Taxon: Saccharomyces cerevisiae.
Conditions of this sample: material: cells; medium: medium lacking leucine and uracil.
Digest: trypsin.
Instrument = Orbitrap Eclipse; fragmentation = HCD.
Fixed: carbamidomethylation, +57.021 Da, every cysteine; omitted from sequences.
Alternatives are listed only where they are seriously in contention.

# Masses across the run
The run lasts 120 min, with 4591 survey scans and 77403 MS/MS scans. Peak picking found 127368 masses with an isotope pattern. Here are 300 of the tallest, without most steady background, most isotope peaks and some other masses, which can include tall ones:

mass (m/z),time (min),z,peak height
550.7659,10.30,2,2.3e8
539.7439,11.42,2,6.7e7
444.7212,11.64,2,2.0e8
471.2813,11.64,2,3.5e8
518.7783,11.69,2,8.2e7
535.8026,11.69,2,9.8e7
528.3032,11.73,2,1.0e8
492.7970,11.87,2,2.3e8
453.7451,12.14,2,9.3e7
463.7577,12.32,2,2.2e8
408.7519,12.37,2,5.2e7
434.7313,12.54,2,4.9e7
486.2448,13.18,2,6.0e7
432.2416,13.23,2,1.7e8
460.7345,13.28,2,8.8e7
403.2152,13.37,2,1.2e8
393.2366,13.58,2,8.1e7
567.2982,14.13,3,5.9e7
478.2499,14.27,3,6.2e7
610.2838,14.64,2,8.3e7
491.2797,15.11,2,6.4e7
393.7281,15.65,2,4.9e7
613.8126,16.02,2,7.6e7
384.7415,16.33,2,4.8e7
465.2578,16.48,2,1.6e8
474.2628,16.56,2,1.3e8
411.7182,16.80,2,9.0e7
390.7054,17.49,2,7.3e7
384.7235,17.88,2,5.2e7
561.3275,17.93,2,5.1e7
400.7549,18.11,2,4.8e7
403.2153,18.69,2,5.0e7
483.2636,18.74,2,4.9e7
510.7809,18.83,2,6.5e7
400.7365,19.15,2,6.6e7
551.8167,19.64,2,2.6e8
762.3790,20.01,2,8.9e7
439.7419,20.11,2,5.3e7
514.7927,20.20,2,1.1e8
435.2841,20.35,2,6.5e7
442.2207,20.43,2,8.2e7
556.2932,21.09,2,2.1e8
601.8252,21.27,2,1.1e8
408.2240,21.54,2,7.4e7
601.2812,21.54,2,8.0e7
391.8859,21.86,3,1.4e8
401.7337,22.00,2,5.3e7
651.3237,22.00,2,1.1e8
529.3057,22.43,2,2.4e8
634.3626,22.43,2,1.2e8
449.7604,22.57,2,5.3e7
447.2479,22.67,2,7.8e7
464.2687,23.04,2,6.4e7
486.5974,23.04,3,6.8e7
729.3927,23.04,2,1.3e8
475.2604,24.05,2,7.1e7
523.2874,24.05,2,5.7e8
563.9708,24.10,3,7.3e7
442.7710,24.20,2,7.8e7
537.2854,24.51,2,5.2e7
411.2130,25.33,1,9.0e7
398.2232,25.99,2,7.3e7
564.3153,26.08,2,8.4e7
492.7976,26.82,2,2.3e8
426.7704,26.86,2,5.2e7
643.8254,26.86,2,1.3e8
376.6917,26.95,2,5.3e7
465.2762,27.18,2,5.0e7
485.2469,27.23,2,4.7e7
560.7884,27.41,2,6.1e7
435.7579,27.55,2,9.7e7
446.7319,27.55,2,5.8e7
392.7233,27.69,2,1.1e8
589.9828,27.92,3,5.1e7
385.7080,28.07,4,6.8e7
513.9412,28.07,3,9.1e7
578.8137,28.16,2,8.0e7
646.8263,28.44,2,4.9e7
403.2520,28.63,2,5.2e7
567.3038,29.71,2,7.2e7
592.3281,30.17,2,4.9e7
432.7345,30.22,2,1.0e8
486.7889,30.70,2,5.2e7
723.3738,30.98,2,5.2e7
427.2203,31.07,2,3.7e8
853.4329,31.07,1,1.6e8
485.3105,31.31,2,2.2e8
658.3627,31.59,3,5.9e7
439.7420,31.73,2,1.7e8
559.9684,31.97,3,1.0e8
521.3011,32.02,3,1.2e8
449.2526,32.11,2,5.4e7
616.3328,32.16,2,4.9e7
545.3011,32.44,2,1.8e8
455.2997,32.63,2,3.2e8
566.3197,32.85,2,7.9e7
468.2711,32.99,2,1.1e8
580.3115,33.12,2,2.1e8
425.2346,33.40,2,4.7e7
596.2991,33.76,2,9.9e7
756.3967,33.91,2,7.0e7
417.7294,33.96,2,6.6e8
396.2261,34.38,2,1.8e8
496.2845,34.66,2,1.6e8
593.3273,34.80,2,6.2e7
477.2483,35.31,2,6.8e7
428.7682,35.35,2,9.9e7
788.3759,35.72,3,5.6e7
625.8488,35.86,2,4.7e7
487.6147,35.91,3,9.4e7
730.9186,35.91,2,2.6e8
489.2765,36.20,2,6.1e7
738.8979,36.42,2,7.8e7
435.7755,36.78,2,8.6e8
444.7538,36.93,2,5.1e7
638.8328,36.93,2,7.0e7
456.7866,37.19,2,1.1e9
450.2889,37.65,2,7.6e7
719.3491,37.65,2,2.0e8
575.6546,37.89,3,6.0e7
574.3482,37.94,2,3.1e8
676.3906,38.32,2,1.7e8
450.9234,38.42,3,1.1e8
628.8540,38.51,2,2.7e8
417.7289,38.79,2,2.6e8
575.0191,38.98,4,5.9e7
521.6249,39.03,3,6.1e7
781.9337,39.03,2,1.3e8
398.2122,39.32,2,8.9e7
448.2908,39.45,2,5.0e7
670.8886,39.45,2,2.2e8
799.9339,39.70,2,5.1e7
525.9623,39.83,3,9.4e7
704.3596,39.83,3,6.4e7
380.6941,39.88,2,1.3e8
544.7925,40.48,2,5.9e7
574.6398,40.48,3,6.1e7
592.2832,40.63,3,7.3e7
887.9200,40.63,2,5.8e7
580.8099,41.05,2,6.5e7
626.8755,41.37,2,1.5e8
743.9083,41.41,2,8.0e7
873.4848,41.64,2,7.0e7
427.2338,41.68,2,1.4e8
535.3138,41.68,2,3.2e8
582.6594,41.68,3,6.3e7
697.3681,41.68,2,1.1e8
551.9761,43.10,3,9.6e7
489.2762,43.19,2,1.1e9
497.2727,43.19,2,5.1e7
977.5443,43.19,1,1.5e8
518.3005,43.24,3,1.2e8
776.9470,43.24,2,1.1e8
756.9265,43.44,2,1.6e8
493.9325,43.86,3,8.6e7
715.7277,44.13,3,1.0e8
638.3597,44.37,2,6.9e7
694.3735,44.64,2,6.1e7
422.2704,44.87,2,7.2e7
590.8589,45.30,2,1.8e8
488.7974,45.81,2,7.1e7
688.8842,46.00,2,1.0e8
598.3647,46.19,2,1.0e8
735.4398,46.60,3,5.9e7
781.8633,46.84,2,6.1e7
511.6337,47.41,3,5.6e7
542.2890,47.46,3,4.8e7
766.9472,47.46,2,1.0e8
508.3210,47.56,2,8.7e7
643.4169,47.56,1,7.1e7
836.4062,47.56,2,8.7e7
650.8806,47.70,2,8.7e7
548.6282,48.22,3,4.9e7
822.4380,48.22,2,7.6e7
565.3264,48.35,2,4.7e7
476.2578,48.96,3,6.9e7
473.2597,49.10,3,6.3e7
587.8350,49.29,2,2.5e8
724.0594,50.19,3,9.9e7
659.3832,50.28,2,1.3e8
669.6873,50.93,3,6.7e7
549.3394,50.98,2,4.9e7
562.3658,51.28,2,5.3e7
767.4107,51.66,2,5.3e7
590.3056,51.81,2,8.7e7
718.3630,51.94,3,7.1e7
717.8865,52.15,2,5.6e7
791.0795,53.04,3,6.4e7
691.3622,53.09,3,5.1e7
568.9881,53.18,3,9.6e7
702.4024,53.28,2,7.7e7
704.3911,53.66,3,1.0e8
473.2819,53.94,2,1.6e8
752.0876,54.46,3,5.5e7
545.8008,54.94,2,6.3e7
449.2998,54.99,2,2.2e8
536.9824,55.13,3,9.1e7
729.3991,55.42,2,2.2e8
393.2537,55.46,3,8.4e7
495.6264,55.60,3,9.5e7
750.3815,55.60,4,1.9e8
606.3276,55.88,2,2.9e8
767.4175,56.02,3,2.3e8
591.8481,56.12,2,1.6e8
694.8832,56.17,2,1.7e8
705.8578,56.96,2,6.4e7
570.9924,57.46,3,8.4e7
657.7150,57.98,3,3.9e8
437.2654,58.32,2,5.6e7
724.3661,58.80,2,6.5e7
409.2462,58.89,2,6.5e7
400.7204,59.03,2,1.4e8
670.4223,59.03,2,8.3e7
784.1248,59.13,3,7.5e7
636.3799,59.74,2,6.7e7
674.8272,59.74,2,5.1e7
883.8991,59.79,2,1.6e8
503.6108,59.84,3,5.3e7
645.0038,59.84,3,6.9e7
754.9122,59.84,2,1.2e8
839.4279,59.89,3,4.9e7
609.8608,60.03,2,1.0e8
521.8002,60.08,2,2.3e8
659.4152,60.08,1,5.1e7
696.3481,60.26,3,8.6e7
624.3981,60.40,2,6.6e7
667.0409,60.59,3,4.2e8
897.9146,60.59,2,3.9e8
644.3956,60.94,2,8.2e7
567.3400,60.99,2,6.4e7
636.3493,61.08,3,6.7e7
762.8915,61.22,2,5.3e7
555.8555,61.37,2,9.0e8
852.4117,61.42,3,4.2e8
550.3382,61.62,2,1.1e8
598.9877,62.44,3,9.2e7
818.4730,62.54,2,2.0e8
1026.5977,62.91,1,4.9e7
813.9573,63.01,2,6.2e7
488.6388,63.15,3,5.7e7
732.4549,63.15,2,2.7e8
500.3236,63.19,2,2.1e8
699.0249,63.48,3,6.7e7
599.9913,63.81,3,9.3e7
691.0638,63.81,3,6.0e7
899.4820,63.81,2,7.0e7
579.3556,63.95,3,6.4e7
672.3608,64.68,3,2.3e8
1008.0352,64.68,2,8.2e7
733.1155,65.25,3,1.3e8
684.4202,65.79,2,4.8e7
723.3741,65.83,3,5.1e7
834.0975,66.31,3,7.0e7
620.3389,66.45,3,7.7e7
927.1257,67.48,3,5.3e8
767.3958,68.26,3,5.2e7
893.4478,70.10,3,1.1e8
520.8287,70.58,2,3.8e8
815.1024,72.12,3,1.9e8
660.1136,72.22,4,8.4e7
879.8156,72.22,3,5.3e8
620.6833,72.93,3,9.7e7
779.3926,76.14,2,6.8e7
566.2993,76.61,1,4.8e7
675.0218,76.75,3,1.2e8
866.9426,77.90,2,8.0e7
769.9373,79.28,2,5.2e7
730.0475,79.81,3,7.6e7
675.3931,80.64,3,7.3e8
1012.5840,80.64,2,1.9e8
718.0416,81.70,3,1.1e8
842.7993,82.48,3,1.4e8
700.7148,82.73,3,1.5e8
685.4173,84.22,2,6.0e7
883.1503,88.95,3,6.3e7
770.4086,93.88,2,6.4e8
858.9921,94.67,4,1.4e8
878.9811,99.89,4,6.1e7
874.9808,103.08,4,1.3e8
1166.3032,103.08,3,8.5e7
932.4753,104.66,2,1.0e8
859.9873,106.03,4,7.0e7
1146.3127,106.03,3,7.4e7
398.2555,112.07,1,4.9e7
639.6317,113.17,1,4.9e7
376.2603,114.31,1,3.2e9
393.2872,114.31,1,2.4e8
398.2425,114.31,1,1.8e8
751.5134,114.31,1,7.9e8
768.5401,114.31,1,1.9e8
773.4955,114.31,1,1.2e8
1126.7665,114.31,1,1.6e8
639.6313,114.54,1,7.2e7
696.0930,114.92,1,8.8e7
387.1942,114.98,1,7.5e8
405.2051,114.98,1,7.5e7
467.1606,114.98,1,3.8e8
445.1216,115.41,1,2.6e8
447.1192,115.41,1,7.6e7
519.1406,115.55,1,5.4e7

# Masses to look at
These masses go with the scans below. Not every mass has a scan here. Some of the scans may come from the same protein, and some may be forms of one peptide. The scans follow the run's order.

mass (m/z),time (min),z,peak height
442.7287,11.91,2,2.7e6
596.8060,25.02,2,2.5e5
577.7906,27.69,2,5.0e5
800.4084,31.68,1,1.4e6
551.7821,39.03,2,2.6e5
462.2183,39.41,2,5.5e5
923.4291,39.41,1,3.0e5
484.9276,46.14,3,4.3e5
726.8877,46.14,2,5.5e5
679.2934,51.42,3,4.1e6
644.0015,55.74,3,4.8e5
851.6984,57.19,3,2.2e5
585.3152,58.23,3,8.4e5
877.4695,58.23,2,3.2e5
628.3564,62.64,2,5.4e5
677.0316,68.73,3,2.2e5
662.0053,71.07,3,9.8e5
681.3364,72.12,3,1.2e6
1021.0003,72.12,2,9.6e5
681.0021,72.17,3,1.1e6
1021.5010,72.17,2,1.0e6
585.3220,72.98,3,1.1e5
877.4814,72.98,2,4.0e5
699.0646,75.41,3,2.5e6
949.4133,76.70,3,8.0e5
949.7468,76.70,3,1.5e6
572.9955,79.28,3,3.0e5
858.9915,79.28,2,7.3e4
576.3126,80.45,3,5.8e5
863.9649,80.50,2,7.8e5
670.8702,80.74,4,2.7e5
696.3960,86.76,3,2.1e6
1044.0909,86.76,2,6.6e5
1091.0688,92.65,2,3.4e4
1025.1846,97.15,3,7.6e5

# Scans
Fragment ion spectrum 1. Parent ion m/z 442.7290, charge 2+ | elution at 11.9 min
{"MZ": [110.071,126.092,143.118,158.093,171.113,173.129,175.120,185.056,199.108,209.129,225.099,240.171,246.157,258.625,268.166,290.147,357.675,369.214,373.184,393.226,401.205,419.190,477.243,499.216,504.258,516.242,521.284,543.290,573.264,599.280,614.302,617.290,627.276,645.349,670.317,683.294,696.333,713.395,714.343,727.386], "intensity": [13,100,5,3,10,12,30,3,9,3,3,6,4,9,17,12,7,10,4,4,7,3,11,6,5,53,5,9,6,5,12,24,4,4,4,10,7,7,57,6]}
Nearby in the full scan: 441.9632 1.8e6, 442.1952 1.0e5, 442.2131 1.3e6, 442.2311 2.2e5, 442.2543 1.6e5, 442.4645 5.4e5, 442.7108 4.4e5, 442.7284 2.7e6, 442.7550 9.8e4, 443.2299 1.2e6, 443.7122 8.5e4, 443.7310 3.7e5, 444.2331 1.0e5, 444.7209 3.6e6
Explained peaks: 126.092 is Imm-K(ac)-NH3 | 143.118 is a1+ | 158.093 is y1-NH3+ | 171.113 is PT-CO internal | 175.120 is y1+ | 199.108 is PT internal | 240.171 is a2+ | 258.625 is y4++ | 268.166 is b2+ | 290.147 is y2+ | 357.675 is y6++ | 369.214 is b3+ | 419.190 is y3+ | 499.216 is y4-NH3+ | 516.242 is y4+ | 599.280 is y5-H2O+ | 617.290 is y5+ | 696.333 is y6-H2O+ | 714.343 is y6+
Proposed peptides:
1. K[+42.0106]PTPEDR | very high
Protein: Polyamine transporter 2 (TPO2, P53283) (or a close relative)

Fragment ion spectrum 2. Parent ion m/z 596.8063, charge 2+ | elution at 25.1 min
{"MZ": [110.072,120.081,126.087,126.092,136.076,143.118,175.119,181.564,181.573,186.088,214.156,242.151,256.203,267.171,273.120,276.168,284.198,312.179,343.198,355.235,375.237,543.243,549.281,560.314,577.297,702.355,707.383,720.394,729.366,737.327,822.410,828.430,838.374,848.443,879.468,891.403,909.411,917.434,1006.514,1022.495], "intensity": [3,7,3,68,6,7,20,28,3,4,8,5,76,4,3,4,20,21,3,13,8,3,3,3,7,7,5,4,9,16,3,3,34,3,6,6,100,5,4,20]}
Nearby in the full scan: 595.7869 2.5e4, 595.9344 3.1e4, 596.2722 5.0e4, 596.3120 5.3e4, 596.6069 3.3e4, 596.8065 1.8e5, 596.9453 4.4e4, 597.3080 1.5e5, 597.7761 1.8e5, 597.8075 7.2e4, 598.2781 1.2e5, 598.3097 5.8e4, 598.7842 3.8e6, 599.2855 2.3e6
Explained peaks: 126.092 is Imm-K(ac)-NH3 | 143.118 is a1+ | 175.119 is y1+ | 256.203 is a2+ | 267.171 is b2-NH3+ | 284.198 is b2+ | 355.235 is b3+ | 375.237 is y3+ | 577.297 is y5+ | 737.327 is y6+ | 838.374 is y7+ | 891.403 is y8-H2O+ | 909.411 is y8+ | 1022.495 is y9+
Proposed peptides:
1. K[+42.0106]LATCSDSLR | very high
Protein: WD repeat-containing protein YPL247C (YPL247C, Q12523)

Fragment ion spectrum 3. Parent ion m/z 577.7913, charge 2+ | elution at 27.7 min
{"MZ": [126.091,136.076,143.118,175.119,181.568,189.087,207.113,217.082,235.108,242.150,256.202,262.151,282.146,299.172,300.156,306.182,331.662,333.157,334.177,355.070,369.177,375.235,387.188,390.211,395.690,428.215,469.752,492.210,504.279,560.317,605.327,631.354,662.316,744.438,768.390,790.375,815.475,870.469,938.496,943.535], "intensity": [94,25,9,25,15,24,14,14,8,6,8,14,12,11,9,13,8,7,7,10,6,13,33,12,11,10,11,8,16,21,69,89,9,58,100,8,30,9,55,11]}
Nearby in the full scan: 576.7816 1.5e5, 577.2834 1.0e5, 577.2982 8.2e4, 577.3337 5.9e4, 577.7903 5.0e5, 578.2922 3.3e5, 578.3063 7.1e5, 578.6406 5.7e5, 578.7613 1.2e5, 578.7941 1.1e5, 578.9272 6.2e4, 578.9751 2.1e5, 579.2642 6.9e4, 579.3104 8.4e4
Explained peaks: 126.091 is Imm-K(ac)-NH3 | 136.076 is Imm-Y | 143.118 is Imm-K(ac) | 175.119 is y1+ | 189.087 is a2+ | 217.082 is b2+ | 262.151 is y2+ | 282.146 is EK[+42.0106]-H2O internal | 300.156 is EK[+42.0106] internal | 306.182 is K[+42.0106]Y-CO internal | 334.177 is K[+42.0106]Y internal | 369.177 is b3-H2O+ | 375.235 is y3+ | 387.188 is b3+ | 469.752 is y7++ | 504.279 is y4+ | 605.327 is y5+ | 768.390 is y6+ | 938.496 is y7+
Proposed peptides:
1. SEK[+42.0106]YTELSR | very high
Protein: CCA tRNA nucleotidyltransferase, mitochondrial (CCA1, P21269)

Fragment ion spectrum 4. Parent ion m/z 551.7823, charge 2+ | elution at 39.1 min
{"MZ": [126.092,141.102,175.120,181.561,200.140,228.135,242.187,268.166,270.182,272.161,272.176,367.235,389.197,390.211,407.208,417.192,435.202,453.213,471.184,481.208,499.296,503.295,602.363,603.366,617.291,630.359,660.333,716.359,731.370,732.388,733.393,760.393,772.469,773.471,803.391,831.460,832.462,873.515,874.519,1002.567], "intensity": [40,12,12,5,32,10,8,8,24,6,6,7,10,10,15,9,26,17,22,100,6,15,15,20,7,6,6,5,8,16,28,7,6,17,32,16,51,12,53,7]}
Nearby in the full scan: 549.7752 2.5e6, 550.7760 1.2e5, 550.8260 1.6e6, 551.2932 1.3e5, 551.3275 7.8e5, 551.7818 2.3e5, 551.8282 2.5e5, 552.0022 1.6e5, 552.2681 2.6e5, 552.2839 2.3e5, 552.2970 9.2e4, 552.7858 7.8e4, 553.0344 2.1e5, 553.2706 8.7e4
Explained peaks: 175.120 is y1+ | 272.176 is a2+ | 617.291 is y5+ | 716.359 is y6+ | 803.391 is y7+
Proposed peptides:
1. IWSVSPEER | high
Protein: WD repeat-containing protein YPL247C (YPL247C, Q12523)

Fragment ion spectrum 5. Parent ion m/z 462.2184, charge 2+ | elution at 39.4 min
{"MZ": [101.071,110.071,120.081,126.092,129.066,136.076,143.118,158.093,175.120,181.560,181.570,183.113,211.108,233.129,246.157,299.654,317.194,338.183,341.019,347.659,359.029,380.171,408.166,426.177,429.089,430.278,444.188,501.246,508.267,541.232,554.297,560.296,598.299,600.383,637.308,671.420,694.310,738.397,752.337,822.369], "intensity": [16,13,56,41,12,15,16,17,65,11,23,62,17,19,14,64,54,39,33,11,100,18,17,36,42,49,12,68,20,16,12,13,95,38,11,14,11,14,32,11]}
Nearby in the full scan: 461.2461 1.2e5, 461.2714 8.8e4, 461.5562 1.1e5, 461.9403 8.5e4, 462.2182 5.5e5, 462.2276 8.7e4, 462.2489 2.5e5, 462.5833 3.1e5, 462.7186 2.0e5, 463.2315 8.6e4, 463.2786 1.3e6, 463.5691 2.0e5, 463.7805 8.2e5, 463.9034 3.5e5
Explained peaks: 101.071 is Imm-Q | 136.076 is Imm-Y | 158.093 is y1-NH3+ | 175.120 is y1+ | 183.113 is a2+ | 211.108 is b2+ | 299.654 is y4++ | 338.183 is y2+ | 501.246 is y3+ | 598.299 is y4+
Proposed peptides:
1. [-17.0265]-QVDPYYR | very high
Protein: Dolichyl-diphosphooligosaccharide--protein glycosyltransferase subunit WBP1 (WBP1, P33767)

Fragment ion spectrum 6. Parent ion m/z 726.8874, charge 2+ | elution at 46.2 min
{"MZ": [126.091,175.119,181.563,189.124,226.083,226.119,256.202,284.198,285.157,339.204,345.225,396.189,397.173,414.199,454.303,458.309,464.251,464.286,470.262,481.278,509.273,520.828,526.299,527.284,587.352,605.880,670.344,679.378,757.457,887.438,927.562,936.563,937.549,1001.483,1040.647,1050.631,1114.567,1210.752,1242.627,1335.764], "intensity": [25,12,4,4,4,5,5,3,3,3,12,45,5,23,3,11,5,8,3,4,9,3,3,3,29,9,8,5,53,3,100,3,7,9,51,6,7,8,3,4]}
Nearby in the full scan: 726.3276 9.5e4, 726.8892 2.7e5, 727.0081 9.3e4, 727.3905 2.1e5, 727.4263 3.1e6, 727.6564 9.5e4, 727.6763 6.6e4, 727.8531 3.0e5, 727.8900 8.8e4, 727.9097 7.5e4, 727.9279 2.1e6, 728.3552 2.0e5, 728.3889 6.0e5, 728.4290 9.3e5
Explained peaks: 126.091 is Imm-K(ac)-NH3 | 175.119 is y1+ | 339.204 is b3+ | 670.344 is y11++ | 887.438 is y7+ | 1001.483 is y8+ | 1114.567 is y9+ | 1242.627 is y10+
Proposed peptides:
1. IPQINMNK[+42.0106]EAPR | high
Protein: LAS seventeen-binding protein 5 (LSB5, P25369)

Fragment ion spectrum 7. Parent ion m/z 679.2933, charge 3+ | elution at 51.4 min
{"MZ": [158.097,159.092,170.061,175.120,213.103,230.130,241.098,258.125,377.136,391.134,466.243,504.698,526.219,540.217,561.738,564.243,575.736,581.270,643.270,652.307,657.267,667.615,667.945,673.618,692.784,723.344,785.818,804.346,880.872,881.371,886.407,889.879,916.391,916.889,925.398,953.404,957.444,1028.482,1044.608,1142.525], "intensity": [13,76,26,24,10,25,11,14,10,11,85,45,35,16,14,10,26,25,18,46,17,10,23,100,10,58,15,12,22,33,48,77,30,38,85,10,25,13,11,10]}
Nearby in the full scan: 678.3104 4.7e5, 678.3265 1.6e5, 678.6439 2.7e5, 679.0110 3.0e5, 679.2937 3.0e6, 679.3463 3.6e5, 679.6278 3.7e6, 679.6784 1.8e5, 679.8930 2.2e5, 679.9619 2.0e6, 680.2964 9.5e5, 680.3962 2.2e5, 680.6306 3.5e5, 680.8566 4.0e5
Explained peaks: no ion series assigned
Proposed peptides: not identified

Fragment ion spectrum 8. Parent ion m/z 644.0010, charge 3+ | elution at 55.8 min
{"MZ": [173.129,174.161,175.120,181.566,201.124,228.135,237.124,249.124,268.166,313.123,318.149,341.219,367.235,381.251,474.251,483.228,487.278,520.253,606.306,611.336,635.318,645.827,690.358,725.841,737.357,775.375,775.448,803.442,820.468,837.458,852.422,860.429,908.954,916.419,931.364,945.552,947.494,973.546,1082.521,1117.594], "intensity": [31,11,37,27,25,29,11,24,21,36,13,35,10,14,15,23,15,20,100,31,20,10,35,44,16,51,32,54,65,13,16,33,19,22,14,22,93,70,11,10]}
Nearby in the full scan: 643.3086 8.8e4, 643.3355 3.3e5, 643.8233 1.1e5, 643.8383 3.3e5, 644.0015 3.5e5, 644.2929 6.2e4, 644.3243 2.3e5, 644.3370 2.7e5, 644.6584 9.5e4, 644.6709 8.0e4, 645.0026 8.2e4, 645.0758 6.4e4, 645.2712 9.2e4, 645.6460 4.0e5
Explained peaks: 175.120 is y1+ | 381.251 is b3+ | 606.306 is y15+++ | 645.827 is y11++ | 725.841 is y12++ | 775.375 is y13++ | 860.429 is y14++ | 908.954 is y15++
Proposed peptides:
1. IPK[+42.0106]VCFGTPEEDALRR | high
Protein: CCA tRNA nucleotidyltransferase, mitochondrial (CCA1, P21269)

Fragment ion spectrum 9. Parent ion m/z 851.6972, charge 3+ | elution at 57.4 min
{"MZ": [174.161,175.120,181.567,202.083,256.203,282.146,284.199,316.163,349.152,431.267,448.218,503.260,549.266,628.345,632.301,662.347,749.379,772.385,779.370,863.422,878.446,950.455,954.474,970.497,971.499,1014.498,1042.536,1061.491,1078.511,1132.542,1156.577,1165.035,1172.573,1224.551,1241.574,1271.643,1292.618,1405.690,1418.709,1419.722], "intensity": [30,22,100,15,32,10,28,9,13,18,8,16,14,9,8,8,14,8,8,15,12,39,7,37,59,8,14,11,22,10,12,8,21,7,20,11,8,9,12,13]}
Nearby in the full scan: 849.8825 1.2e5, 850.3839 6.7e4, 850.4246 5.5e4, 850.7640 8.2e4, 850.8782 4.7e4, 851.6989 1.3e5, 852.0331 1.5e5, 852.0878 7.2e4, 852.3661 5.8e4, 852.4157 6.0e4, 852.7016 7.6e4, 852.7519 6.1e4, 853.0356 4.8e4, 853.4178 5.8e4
Explained peaks: 175.120 is y1+ | 202.083 is b2+ | 349.152 is b3+ | 448.218 is y4+ | 549.266 is y5+ | 662.347 is y6+ | 749.379 is y7+ | 863.422 is y8+ | 950.455 is y9+ | 1061.491 is y10-NH3+ | 1078.511 is y10+ | 1224.551 is y11-NH3+ | 1241.574 is y11+
Proposed peptides:
1. SNFMDDSADDTLYQSNSLTSADR | very high
Protein: LAS seventeen-binding protein 5 (LSB5, P25369)

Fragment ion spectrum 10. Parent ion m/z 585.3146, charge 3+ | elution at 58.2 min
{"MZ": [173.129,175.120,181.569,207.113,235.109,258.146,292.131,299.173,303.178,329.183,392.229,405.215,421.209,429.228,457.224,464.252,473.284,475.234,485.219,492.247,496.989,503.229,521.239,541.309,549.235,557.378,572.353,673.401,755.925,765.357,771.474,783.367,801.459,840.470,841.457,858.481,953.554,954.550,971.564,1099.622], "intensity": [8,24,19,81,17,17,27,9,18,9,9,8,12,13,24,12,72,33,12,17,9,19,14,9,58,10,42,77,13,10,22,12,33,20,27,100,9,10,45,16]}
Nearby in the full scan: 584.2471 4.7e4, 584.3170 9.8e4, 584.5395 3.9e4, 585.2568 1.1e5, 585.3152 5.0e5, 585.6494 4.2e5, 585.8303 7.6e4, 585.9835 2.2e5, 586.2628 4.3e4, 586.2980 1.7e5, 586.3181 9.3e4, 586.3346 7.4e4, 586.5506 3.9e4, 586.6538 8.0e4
Explained peaks: 175.120 is y1+ | 207.113 is a2+ | 235.109 is b2+ | 258.146 is SGL internal | 292.131 is YQ internal | 299.173 is K[+42.0106]Q internal | 303.178 is y2+ | 329.183 is QTV internal | 392.229 is y6-H2O++ | 405.215 is LYQ internal | 421.209 is YSGL internal | 464.252 is a5+ | 473.284 is y3+ | 492.247 is b5+ | 541.309 is y9-H2O++ | 572.353 is y4+ | 673.401 is y5+ | 765.357 is b7-H2O+ | 783.367 is b7+ | 801.459 is y6+ | 840.470 is y7-H2O+ | 841.457 is y7-NH3+ | 858.481 is y7+ | 953.554 is y8-H2O+ | 954.550 is y8-H2O+ iso1 | 971.564 is y8+ | 1099.622 is y9+
Proposed peptides:
1. AYSGLYQLGQTVK[+42.0106]QR | very high
Protein: LAS seventeen-binding protein 5 (LSB5, P25369)

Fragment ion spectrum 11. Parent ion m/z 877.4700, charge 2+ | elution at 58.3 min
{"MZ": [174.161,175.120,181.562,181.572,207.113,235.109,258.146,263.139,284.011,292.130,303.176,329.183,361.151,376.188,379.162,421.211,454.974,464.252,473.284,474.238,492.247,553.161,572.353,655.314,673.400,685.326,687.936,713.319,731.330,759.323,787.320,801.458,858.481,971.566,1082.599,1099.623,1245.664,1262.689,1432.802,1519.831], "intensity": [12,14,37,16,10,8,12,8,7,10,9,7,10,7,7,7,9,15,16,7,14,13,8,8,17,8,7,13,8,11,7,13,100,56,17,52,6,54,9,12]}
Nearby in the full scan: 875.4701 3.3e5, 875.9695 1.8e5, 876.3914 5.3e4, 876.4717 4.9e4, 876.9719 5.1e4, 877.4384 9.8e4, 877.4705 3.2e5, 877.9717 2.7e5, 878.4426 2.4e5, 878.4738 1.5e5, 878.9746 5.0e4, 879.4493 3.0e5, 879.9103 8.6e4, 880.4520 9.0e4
The same neutral mass as scan 10, at another charge and at about the same time. The peaks in common include scan 10's y2+, y3+, y4+, y5+, y6+, y7+, y8+ and y9+.
Explained peaks: 175.120 is y1+ | 207.113 is a2+ | 235.109 is b2+ | 258.146 is SGL internal | 292.130 is YQ internal | 303.176 is y2+ | 329.183 is QTV internal | 361.151 is b4-H2O+ | 379.162 is b4+ | 421.211 is YSGL internal | 464.252 is a5+ | 473.284 is y3+ | 474.238 is b5-H2O+ | 492.247 is b5+ | 572.353 is y4+ | 655.314 is b6+ | 673.400 is y5+ | 801.458 is y6+ | 858.481 is y7+ | 971.566 is y8+ | 1082.599 is y9-NH3+ | 1099.623 is y9+ | 1245.664 is y10-NH3+ | 1262.689 is y10+ | 1432.802 is y12+ | 1519.831 is y13+
Proposed peptides:
1. AYSGLYQLGQTVK[+42.0106]QR | very high
Protein: LAS seventeen-binding protein 5 (LSB5, P25369)

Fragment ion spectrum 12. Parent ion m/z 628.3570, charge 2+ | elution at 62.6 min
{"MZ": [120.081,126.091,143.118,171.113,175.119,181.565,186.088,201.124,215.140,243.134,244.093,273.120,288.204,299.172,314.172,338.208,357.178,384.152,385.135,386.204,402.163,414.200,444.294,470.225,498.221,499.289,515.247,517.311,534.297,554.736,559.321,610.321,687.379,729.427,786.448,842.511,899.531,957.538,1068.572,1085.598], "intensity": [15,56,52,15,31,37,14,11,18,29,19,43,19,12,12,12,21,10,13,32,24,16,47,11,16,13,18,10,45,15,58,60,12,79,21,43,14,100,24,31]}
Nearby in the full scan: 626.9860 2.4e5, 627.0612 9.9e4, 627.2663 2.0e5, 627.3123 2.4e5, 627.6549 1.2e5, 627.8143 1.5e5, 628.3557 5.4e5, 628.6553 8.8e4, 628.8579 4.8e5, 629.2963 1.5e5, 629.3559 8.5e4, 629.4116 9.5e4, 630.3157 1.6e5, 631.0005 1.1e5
Explained peaks: 126.091 is Imm-K(ac)-NH3 | 143.118 is a2+ | 171.113 is b2+ | 175.119 is y1+ | 244.093 is QD internal | 288.204 is y2+ | 299.172 is b3+ | 357.178 is LQD internal | 386.204 is a4+ | 414.200 is b4+ | 444.294 is y4+ | 534.297 is y9-H2O++ | 559.321 is y5+ | 729.427 is y6+ | 842.511 is y7+ | 957.538 is y8+ | 1068.572 is y9-NH3+ | 1085.598 is y9+
Proposed peptides:
1. GLQDLK[+42.0106]DGVLR | very high
Protein: CCA tRNA nucleotidyltransferase, mitochondrial (CCA1, P21269)

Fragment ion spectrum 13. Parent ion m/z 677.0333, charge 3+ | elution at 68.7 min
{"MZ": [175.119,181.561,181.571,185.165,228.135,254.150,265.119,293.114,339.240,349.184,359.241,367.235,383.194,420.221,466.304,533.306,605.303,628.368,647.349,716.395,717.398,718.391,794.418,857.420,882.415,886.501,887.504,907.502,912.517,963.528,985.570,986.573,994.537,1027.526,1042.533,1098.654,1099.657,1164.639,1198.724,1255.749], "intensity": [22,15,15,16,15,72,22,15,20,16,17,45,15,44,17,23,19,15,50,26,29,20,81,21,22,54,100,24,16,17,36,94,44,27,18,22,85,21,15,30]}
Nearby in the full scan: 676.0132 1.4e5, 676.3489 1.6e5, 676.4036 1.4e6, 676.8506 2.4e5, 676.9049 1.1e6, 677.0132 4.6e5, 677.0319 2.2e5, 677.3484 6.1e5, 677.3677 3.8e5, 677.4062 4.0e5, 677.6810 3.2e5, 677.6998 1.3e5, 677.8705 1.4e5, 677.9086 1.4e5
Explained peaks: no ion series assigned
Proposed peptides: no confident match

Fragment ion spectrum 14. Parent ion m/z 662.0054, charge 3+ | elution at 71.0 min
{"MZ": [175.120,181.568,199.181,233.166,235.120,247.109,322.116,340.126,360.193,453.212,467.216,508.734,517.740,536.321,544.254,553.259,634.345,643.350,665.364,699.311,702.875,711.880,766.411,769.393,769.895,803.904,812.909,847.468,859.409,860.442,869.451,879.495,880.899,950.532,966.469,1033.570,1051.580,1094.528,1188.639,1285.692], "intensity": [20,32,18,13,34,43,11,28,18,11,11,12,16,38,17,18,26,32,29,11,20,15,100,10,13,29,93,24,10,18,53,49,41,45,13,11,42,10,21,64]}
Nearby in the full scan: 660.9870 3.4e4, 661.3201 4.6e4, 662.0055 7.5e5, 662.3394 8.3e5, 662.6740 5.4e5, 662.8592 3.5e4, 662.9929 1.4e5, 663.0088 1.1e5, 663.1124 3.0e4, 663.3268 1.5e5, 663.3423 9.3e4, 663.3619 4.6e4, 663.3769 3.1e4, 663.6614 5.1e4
Explained peaks: 175.120 is y1+ | 235.120 is HP internal | 247.109 is b2+ | 322.116 is SDH-H2O internal | 340.126 is SDH internal | 360.193 is b3+ | 453.212 is LSDH internal | 467.216 is b8++ | 508.734 is b9-H2O++ | 517.740 is b9++ | 536.321 is y4+ | 544.254 is b10-H2O++ | 553.259 is b10++ | 634.345 is y11-H2O++ | 643.350 is y11++ | 665.364 is y5+ | 699.311 is b6+ | 702.875 is y12-H2O++ | 711.880 is y12++ | 766.411 is y6+ | 769.393 is y13++ | 769.895 is y13++ iso1 | 803.904 is y14-H2O++ | 812.909 is y14++ | 860.442 is y15-H2O++ | 869.451 is y15++ | 879.495 is y7+ | 950.532 is y8+ | 1033.570 is y9-H2O+ | 1051.580 is y9+ | 1188.639 is y10+ | 1285.692 is y11+
Proposed peptides:
1. [+42.0106]-GFLSDHPHTAITETIFR | very high
Protein: LAS seventeen-binding protein 5 (LSB5, P25369)

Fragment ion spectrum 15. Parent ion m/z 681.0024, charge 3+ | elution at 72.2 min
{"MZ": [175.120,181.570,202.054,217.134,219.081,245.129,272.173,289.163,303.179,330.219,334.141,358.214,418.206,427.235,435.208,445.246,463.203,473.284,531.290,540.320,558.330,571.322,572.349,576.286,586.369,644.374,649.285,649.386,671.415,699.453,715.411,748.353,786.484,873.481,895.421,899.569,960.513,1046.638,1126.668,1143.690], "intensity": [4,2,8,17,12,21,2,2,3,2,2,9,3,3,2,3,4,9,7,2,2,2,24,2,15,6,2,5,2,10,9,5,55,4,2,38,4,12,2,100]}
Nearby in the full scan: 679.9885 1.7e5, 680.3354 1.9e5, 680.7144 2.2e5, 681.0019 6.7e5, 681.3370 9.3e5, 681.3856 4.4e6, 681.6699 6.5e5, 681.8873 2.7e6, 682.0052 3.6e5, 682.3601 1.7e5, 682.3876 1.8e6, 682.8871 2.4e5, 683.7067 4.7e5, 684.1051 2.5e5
Explained peaks: 175.120 is y1+ | 289.163 is y2+ | 358.214 is y6++ | 418.206 is y3+ | 531.290 is y4+ | 644.374 is y5+ | 649.285 is b5+ | 715.411 is y6+ | 748.353 is b6+ | 873.481 is y8+ | 895.421 is b7+ | 960.513 is y9+
Proposed peptides:
1. K[+42.0106]SEDFVFGESSAALLENR | high
Protein: Dolichyl-diphosphooligosaccharide--protein glycosyltransferase subunit WBP1 (WBP1, P33767)

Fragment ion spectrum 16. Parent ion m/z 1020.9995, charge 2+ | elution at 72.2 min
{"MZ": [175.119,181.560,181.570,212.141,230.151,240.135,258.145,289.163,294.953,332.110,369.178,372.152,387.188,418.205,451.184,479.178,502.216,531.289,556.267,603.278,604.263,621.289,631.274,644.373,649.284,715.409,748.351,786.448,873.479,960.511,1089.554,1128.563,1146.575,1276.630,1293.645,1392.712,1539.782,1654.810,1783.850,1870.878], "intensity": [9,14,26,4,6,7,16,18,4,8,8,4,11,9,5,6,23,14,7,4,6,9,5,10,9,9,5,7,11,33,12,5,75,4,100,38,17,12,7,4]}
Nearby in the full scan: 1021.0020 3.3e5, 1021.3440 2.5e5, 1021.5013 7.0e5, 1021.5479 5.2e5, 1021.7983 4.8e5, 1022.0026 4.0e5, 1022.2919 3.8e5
The same neutral mass as scan 15, in a different charge state and at about the same time. The peaks in common include that scan's y1+, y2+, y3+, y4+, y5+, y6+, y8+ and y9+.
Explained peaks: 175.119 is y1+ | 230.151 is a2+ | 240.135 is b2-H2O+ | 258.145 is b2+ | 289.163 is y2+ | 332.110 is SED internal | 369.178 is b3-H2O+ | 387.188 is b3+ | 418.205 is y3+ | 479.178 is SEDF internal | 502.216 is b4+ | 531.289 is y4+ | 621.289 is a5+ | 631.274 is b5-H2O+ | 644.373 is y5+ | 649.284 is b5+ | 715.409 is y6+ | 748.351 is b6+ | 786.448 is y7+ | 873.479 is y8+ | 960.511 is y9+ | 1089.554 is y10+ | 1128.563 is y11-H2O+ | 1146.575 is y11+ | 1276.630 is y12-NH3+ | 1293.645 is y12+ | 1392.712 is y13+ | 1539.782 is y14+ | 1654.810 is y15+ | 1783.850 is y16+ | 1870.878 is y17+
Proposed peptides:
1. K[+42.0106]SEDFVFGESSAALLENR | very high
Protein: Dolichyl-diphosphooligosaccharide--protein glycosyltransferase subunit WBP1 (WBP1, P33767)

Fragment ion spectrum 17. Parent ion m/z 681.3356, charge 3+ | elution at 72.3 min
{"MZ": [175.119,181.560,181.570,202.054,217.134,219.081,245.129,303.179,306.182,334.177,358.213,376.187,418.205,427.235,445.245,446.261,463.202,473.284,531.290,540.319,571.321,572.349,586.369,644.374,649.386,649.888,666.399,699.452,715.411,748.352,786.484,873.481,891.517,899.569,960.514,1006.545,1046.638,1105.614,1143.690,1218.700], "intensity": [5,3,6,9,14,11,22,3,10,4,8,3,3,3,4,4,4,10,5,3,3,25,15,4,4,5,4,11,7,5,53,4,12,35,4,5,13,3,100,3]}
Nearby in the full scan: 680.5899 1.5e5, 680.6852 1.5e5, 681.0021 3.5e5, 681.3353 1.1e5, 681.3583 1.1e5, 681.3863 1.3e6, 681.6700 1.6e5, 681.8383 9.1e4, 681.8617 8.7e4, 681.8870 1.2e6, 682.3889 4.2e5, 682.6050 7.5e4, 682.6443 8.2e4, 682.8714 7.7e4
Explained peaks: 175.119 is y1+ | 358.213 is y6++ | 418.205 is y3+ | 531.290 is y4+ | 644.374 is y5+ | 715.411 is y6+ | 748.352 is b6+ | 873.481 is y8+ | 960.514 is y9+
Proposed peptides:
1. K[+42.0106]SEDFVFGESSAALLENR selected as M+1 | high
Protein: Dolichyl-diphosphooligosaccharide--protein glycosyltransferase subunit WBP1 (WBP1, P33767)

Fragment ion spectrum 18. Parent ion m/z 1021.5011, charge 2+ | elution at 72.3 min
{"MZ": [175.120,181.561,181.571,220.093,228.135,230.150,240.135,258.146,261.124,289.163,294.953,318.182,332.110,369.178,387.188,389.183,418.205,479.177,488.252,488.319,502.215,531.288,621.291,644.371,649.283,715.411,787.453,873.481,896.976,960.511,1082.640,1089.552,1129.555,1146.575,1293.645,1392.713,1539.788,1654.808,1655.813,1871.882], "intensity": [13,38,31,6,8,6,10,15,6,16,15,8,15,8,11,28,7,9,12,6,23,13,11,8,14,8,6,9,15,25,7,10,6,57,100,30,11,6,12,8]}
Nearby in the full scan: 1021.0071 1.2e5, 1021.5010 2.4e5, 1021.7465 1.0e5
Explained peaks: 175.120 is y1+ | 230.150 is a2+ | 240.135 is b2-H2O+ | 258.146 is b2+ | 289.163 is y2+ | 332.110 is SED internal | 369.178 is b3-H2O+ | 387.188 is b3+ | 418.205 is y3+ | 479.177 is SEDF internal | 502.215 is b4+ | 531.288 is y4+ | 621.291 is a5+ | 644.371 is y5+ | 649.283 is b5+ | 715.411 is y6+ | 873.481 is y8+ | 960.511 is y9+ | 1089.552 is y10+ | 1129.555 is y11-NH3+ | 1146.575 is y11+ | 1293.645 is y12+ | 1392.713 is y13+ | 1539.788 is y14+ | 1654.808 is y15+ | 1655.813 is y15+ iso1
Proposed peptides:
1. K[+42.0106]SEDFVFGESSAALLENR selected as M+1 | very high
Protein: Dolichyl-diphosphooligosaccharide--protein glycosyltransferase subunit WBP1 (WBP1, P33767)

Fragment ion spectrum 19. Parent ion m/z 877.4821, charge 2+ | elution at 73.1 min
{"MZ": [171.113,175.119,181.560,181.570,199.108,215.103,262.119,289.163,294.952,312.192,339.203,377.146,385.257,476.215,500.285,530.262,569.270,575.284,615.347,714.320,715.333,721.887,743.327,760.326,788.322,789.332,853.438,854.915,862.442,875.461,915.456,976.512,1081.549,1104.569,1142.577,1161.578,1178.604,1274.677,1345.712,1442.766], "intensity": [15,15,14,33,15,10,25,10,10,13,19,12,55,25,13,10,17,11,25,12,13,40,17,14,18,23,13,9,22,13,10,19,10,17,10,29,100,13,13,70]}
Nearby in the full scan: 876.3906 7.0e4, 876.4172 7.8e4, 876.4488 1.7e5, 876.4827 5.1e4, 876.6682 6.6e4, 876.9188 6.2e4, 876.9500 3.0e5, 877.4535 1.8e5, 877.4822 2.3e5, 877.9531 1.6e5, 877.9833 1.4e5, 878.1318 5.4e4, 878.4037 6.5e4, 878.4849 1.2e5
Explained peaks: 171.113 is a2+ | 175.119 is y1+ | 199.108 is b2+ | 312.192 is b3+ | 339.203 is PAK[+42.0106] internal | 385.257 is y3+ | 500.285 is y4+ | 721.887 is y12++ | 875.461 is y7+ | 976.512 is y8+ | 1104.569 is y9+ | 1274.677 is y10+ | 1345.712 is y11+ | 1442.766 is y12+
Proposed peptides:
1. TPLPAK[+42.0106]QTFLDDPLR | very high
Protein: CCA tRNA nucleotidyltransferase, mitochondrial (CCA1, P21269)

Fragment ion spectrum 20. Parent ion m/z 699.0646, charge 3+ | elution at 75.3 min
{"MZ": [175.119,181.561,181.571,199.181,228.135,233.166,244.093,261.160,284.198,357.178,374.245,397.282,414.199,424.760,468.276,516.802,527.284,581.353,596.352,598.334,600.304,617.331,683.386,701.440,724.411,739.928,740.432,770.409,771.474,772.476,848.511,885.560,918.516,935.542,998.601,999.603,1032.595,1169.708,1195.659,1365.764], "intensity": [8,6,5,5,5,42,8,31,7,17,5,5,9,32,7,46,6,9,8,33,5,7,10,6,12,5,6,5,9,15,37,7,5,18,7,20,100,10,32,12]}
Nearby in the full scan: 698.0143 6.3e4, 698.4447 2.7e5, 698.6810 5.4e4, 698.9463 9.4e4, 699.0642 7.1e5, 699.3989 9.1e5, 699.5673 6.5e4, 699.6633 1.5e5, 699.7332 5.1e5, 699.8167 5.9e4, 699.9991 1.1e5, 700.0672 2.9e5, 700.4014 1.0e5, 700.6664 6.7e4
Explained peaks: 175.119 is y1+ | 228.135 is LN internal | 233.166 is a2+ | 244.093 is NE internal | 261.160 is b2+ | 284.198 is LGI internal | 357.178 is LNE internal | 374.245 is b3+ | 414.199 is NELG internal | 424.760 is y7++ | 468.276 is y8++ | 516.802 is y9++ | 581.353 is y5+ | 598.334 is y10++ | 600.304 is b5-NH3+ | 617.331 is b5+ | 683.386 is y12++ | 739.928 is y13++ | 740.432 is y13++ iso1 | 770.409 is b7-NH3+ | 848.511 is y7+ | 918.516 is y8-NH3+ | 935.542 is y8+ | 1032.595 is y9+ | 1195.659 is y10+ | 1365.764 is y12+
Proposed peptides:
1. LFLNELGIYPSPK[+42.0106]GHVIR | very high
Protein: Dolichyl-diphosphooligosaccharide--protein glycosyltransferase subunit WBP1 (WBP1, P33767)

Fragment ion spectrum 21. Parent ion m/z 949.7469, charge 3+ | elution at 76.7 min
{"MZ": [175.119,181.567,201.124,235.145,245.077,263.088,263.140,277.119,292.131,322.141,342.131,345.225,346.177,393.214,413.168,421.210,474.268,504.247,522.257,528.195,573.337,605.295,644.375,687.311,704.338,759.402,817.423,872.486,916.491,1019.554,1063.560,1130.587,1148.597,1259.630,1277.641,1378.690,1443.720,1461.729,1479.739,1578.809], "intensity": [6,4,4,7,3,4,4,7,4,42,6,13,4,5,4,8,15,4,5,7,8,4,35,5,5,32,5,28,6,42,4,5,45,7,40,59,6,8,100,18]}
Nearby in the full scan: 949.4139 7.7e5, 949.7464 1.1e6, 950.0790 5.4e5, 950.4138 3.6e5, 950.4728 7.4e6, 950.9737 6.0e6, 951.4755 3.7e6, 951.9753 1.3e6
Explained peaks: 245.077 is y2-H2O+ | 263.088 is y2+ | 687.311 is b5-NH3+ | 704.338 is b5+ | 817.423 is b6+ | 916.491 is b7+ | 1063.560 is b8+
Proposed peptides:
1. QNQYK[+42.0106]LVFYQVTPEDADEEEDDE selected as M+1 | low
Protein: Large ribosomal subunit protein eL22B (RPL22B, P56628), if the peptide is right

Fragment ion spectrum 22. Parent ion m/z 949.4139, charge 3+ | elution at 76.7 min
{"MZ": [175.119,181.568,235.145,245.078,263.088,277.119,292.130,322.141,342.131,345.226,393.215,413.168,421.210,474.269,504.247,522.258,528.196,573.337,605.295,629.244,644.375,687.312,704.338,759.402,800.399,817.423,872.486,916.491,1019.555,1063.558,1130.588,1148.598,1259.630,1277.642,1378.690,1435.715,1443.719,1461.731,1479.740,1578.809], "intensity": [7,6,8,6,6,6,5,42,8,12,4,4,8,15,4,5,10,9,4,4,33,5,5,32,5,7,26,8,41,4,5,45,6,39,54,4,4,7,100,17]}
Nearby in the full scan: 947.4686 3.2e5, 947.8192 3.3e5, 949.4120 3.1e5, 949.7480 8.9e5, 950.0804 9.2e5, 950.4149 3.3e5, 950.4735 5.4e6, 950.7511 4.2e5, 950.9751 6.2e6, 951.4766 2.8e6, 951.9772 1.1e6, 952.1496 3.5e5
Explained peaks: 245.078 is y2-H2O+ | 263.088 is y2+ | 687.312 is b5-NH3+ | 704.338 is b5+ | 800.399 is b6-NH3+ | 817.423 is b6+ | 916.491 is b7+ | 1063.558 is b8+
Proposed peptides:
1. QNQYK[+42.0106]LVFYQVTPEDADEEEDDE | low
Protein: Large ribosomal subunit protein eL22B (RPL22B, P56628), if the peptide is right

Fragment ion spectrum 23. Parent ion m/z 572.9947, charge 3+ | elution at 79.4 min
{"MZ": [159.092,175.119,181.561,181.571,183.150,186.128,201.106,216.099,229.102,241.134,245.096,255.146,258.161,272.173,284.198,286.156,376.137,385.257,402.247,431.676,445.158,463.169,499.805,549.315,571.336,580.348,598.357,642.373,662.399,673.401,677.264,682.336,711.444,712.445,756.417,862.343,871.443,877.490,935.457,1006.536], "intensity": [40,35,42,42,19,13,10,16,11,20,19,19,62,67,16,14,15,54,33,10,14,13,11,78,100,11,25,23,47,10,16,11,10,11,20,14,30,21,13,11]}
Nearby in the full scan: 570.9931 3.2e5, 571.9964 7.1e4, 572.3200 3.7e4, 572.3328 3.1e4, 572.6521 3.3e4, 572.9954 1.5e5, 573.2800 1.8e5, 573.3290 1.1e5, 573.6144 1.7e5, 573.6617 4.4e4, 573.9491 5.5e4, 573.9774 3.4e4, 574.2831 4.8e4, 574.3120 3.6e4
Explained peaks: 175.119 is y1+ | 284.198 is b2+ | 402.247 is y3+ | 549.315 is y4+ | 580.348 is b5-H2O+ | 598.357 is b5+ | 662.399 is y5+ | 711.444 is b6+ | 877.490 is y7+ | 1006.536 is y8+
Proposed peptides:
1. LK[+42.0106]LNSLESQIFGK[+42.0106]R | high
Protein: Sporulation-specific chitinase 2 (CTS2, Q06350)

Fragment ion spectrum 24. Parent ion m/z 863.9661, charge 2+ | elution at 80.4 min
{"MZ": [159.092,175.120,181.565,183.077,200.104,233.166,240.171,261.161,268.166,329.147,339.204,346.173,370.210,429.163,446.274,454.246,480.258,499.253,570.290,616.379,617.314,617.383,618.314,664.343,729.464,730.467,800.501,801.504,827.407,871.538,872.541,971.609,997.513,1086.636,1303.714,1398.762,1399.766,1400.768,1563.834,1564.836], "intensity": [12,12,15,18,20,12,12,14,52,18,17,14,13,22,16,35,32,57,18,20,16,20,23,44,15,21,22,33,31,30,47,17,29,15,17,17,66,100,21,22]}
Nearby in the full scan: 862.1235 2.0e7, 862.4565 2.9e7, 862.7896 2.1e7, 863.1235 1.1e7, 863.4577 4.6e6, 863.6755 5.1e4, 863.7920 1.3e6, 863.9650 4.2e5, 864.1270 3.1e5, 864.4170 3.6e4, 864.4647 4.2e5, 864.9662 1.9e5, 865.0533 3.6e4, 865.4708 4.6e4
Compared with scan 20, the neutral mass is about 368.25 Da lighter. Shared peaks include scan 20's b2+. Moved by the same mass: that scan's y7+ to 480.258 (y4+ here), y9+ to 664.343 (y6+ here), y10+ to 827.407 (y7+ here), y12+ to 997.513 (y9+ here).
Explained peaks: 233.166 is a2+ | 261.161 is b2+ | 480.258 is y4+ | 664.343 is y6+ | 827.407 is y7+ | 997.513 is y9+
Proposed peptides:
1. LFLNELGIYPSPK[+42.0106]GH | high
Protein: Dolichyl-diphosphooligosaccharide--protein glycosyltransferase subunit WBP1 (WBP1, P33767)

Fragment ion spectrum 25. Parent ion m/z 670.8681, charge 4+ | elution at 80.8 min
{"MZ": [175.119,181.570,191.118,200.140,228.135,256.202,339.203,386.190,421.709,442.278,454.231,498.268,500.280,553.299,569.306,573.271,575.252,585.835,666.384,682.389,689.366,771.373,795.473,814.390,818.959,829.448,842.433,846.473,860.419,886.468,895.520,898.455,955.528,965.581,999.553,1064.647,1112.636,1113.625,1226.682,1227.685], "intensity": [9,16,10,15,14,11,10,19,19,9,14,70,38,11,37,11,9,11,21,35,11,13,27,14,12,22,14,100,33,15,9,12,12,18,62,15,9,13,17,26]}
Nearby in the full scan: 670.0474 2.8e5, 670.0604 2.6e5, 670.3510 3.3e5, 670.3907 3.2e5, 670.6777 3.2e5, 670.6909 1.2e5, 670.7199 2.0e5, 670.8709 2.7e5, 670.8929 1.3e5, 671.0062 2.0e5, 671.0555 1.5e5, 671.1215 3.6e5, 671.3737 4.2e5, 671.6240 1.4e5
Explained peaks: no ion series assigned
Proposed peptides: no reliable match

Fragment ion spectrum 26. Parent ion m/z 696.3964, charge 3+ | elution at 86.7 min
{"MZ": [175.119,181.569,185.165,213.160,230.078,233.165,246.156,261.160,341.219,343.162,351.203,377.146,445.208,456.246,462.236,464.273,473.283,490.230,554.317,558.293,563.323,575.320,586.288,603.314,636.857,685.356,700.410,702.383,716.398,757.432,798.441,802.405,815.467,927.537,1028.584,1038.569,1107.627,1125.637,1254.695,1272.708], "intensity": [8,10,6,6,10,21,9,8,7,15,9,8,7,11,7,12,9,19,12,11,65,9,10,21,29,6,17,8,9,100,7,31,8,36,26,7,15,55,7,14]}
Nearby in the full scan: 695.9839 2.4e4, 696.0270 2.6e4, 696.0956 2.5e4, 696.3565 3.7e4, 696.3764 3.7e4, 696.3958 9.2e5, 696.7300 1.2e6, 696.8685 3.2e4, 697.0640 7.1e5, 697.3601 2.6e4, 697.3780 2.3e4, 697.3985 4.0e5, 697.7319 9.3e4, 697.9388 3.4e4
Explained peaks: 175.119 is y1+ | 185.165 is IV-CO internal | 213.160 is IV internal | 230.078 is DN internal | 233.165 is a2+ | 246.156 is y2+ | 261.160 is b2+ | 341.219 is NII internal | 343.162 is DNI internal | 377.146 is FDN internal | 456.246 is DNII internal | 462.236 is a4+ | 464.273 is y8++ | 473.283 is y4+ | 490.230 is b4+ | 554.317 is y10-H2O++ | 563.323 is y10++ | 575.320 is a5+ | 586.288 is b5-NH3+ | 603.314 is b5+ | 636.857 is y11++ | 700.410 is y6+ | 716.398 is b6+ | 757.432 is y7+ | 798.441 is b7-NH3+ | 815.467 is b7+ | 927.537 is y8+ | 1028.584 is y9+ | 1107.627 is y10-H2O+ | 1125.637 is y10+ | 1254.695 is y11-H2O+ | 1272.708 is y11+
Proposed peptides:
1. LFDNIIVFPTK[+42.0106]GGK[+42.0106]NLAR | high
Protein: Dolichyl-diphosphooligosaccharide--protein glycosyltransferase subunit WBP1 (WBP1, P33767)

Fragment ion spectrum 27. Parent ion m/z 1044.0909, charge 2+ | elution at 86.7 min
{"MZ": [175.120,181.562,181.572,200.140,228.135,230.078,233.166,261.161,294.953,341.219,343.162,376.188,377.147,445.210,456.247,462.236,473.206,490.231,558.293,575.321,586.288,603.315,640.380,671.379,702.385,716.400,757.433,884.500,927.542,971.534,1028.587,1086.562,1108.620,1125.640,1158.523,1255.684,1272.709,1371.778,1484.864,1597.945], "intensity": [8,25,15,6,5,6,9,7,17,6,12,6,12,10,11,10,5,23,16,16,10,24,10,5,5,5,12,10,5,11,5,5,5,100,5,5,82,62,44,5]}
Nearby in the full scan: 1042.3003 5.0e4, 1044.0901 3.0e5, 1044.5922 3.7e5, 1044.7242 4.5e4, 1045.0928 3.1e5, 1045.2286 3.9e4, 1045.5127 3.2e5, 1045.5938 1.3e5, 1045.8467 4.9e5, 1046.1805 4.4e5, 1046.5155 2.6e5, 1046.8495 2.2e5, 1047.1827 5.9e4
The same neutral mass as scan 26, at another charge and at about the same time. The peaks in common include that scan's b5+, b6+, y1+, y7+, y8+, y9+, y10+ and y11+.
Explained peaks: 175.120 is y1+ | 200.140 is NI-CO internal | 228.135 is NI internal | 230.078 is DN internal | 233.166 is a2+ | 261.161 is b2+ | 341.219 is NII internal | 343.162 is DNI internal | 376.188 is b3+ | 377.147 is FDN internal | 456.247 is DNII internal | 462.236 is a4+ | 473.206 is b4-NH3+ | 490.231 is b4+ | 575.321 is a5+ | 586.288 is b5-NH3+ | 603.315 is b5+ | 716.400 is b6+ | 757.433 is y7+ | 927.542 is y8+ | 1028.587 is y9+ | 1108.620 is y10-NH3+ | 1125.640 is y10+ | 1255.684 is y11-NH3+ | 1272.709 is y11+ | 1371.778 is y12+ | 1484.864 is y13+ | 1597.945 is y14+
Proposed peptides:
1. LFDNIIVFPTK[+42.0106]GGK[+42.0106]NLAR | high
Protein: Dolichyl-diphosphooligosaccharide--protein glycosyltransferase subunit WBP1 (WBP1, P33767)

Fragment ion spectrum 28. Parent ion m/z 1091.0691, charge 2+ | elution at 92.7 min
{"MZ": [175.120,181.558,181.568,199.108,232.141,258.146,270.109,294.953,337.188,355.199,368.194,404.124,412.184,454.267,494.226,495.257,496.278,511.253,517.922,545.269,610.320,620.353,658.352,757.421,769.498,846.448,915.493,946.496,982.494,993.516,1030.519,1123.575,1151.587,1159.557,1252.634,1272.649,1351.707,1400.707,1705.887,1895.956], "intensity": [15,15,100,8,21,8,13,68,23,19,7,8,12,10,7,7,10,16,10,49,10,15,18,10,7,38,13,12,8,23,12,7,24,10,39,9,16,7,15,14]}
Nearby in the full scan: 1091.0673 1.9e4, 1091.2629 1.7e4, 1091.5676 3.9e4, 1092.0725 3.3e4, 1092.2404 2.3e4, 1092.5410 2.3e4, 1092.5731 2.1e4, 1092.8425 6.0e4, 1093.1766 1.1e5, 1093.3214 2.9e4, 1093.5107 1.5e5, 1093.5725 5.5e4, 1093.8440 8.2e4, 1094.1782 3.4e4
Explained peaks: no ion series assigned
Proposed peptides: unidentified

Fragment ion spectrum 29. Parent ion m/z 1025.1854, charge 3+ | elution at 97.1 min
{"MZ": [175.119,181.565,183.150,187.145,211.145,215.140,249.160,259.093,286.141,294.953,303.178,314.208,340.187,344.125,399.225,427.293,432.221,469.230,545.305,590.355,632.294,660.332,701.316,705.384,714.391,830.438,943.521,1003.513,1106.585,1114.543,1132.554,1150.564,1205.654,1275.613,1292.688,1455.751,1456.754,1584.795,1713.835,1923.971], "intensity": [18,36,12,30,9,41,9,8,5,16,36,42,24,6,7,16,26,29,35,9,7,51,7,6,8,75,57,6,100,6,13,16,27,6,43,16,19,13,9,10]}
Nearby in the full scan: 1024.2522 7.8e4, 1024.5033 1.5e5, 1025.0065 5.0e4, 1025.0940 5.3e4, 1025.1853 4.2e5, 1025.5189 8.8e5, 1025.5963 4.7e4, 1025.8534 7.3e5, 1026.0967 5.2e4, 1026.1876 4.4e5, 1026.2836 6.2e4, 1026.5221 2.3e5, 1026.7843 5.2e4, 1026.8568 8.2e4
Explained peaks: 175.119 is y1+ | 183.150 is PL-CO internal | 187.145 is a2+ | 211.145 is PL internal | 215.140 is b2+ | 259.093 is EE internal | 286.141 is K[+42.0106]D internal | 303.178 is y2+ | 314.208 is b3+ | 340.187 is EPL internal | 399.225 is LK[+42.0106]D internal | 427.293 is b4+ | 432.221 is y3+ | 469.230 is EPLE internal | 545.305 is y4+ | 590.355 is b5+ | 632.294 is PLEEY internal | 660.332 is y5+ | 705.384 is b6+ | 830.438 is y6+ | 943.521 is y7+ | 1003.513 is b9-H2O+ | 1106.585 is y8+ | 1132.554 is b10-H2O+ | 1150.564 is b10+ | 1205.654 is y9+ | 1292.688 is y10+ | 1455.751 is y11+ | 1456.754 is y11+ iso1 | 1584.795 is y12+ | 1713.835 is y13+ | 1923.971 is y15+
Proposed peptides:
1. TLVLYDQSTEPLEEYSVYLK[+42.0106]DLEQR | very high
Protein: Dolichyl-diphosphooligosaccharide--protein glycosyltransferase subunit WBP1 (WBP1, P33767)

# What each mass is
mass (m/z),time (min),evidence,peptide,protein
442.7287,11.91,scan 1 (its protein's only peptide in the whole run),K[+42.0106]PTPEDR,TPO2 (or a close relative) (rests on one peptide)
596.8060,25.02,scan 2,K[+42.0106]LATCSDSLR,YPL247C
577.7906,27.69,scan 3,SEK[+42.0106]YTELSR,CCA1
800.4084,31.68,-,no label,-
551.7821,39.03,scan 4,IWSVSPEER,YPL247C
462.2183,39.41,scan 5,[-17.0265]-QVDPYYR,WBP1
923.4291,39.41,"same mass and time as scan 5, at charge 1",[-17.0265]-QVDPYYR,WBP1
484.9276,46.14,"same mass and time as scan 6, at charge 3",IPQINMNK[+42.0106]EAPR,LSB5
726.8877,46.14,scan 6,IPQINMNK[+42.0106]EAPR,LSB5
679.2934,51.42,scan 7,no label,-
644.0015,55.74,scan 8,IPK[+42.0106]VCFGTPEEDALRR,CCA1
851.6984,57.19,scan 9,SNFMDDSADDTLYQSNSLTSADR,LSB5
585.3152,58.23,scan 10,AYSGLYQLGQTVK[+42.0106]QR,LSB5
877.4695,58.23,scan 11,AYSGLYQLGQTVK[+42.0106]QR,LSB5
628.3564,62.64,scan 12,GLQDLK[+42.0106]DGVLR,CCA1
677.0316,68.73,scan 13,no label,-
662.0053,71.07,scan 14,[+42.0106]-GFLSDHPHTAITETIFR,LSB5
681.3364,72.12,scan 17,K[+42.0106]SEDFVFGESSAALLENR selected as M+1,WBP1
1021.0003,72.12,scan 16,K[+42.0106]SEDFVFGESSAALLENR,WBP1
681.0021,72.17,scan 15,K[+42.0106]SEDFVFGESSAALLENR,WBP1
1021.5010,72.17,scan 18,K[+42.0106]SEDFVFGESSAALLENR selected as M+1,WBP1
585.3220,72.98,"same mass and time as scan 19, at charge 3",TPLPAK[+42.0106]QTFLDDPLR,CCA1
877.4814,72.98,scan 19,TPLPAK[+42.0106]QTFLDDPLR,CCA1
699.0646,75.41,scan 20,LFLNELGIYPSPK[+42.0106]GHVIR,WBP1
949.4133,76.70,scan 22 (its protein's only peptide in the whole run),QNQYK[+42.0106]LVFYQVTPEDADEEEDDE (uncertain),"RPL22B, if the peptide is right (rests on one peptide)"
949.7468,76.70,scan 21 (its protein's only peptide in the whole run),QNQYK[+42.0106]LVFYQVTPEDADEEEDDE selected as M+1 (uncertain),"RPL22B, if the peptide is right (rests on one peptide)"
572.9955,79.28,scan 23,LK[+42.0106]LNSLESQIFGK[+42.0106]R,CTS2
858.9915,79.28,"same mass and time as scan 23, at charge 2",LK[+42.0106]LNSLESQIFGK[+42.0106]R,CTS2
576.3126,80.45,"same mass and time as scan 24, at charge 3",LFLNELGIYPSPK[+42.0106]GH,WBP1
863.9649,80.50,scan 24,LFLNELGIYPSPK[+42.0106]GH,WBP1
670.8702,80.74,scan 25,no label,-
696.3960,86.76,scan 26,LFDNIIVFPTK[+42.0106]GGK[+42.0106]NLAR,WBP1
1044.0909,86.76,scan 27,LFDNIIVFPTK[+42.0106]GGK[+42.0106]NLAR,WBP1
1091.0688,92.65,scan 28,no label,-
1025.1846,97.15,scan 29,TLVLYDQSTEPLEEYSVYLK[+42.0106]DLEQR,WBP1

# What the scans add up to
- Scans 2 and 4: 2 peptides of WD repeat-containing protein YPL247C (YPL247C, Q12523). These scans cover residues 192-210 of its 523 residues.
- Scans 3, 8, 12 and 19: 4 peptides of CCA tRNA nucleotidyltransferase, mitochondrial (CCA1, P21269). These scans cover residues 148-172 and 195-220 of its 546 residues.
- Scans 5, 15, 16, 17, 18, 20, 24, 26, 27 and 29: 6 peptides of Dolichyl-diphosphooligosaccharide--protein glycosyltransferase subunit WBP1 (WBP1, P33767). These scans cover residues 26-50, 75-92, 124-141, 168-185 and 318-324 of its 430 residues.
- Scans 6, 9, 10, 11 and 14: 4 peptides of LAS seventeen-binding protein 5 (LSB5, P25369). These scans cover residues 2-18, 145-159, 177-199 and 203-214 of its 354 residues.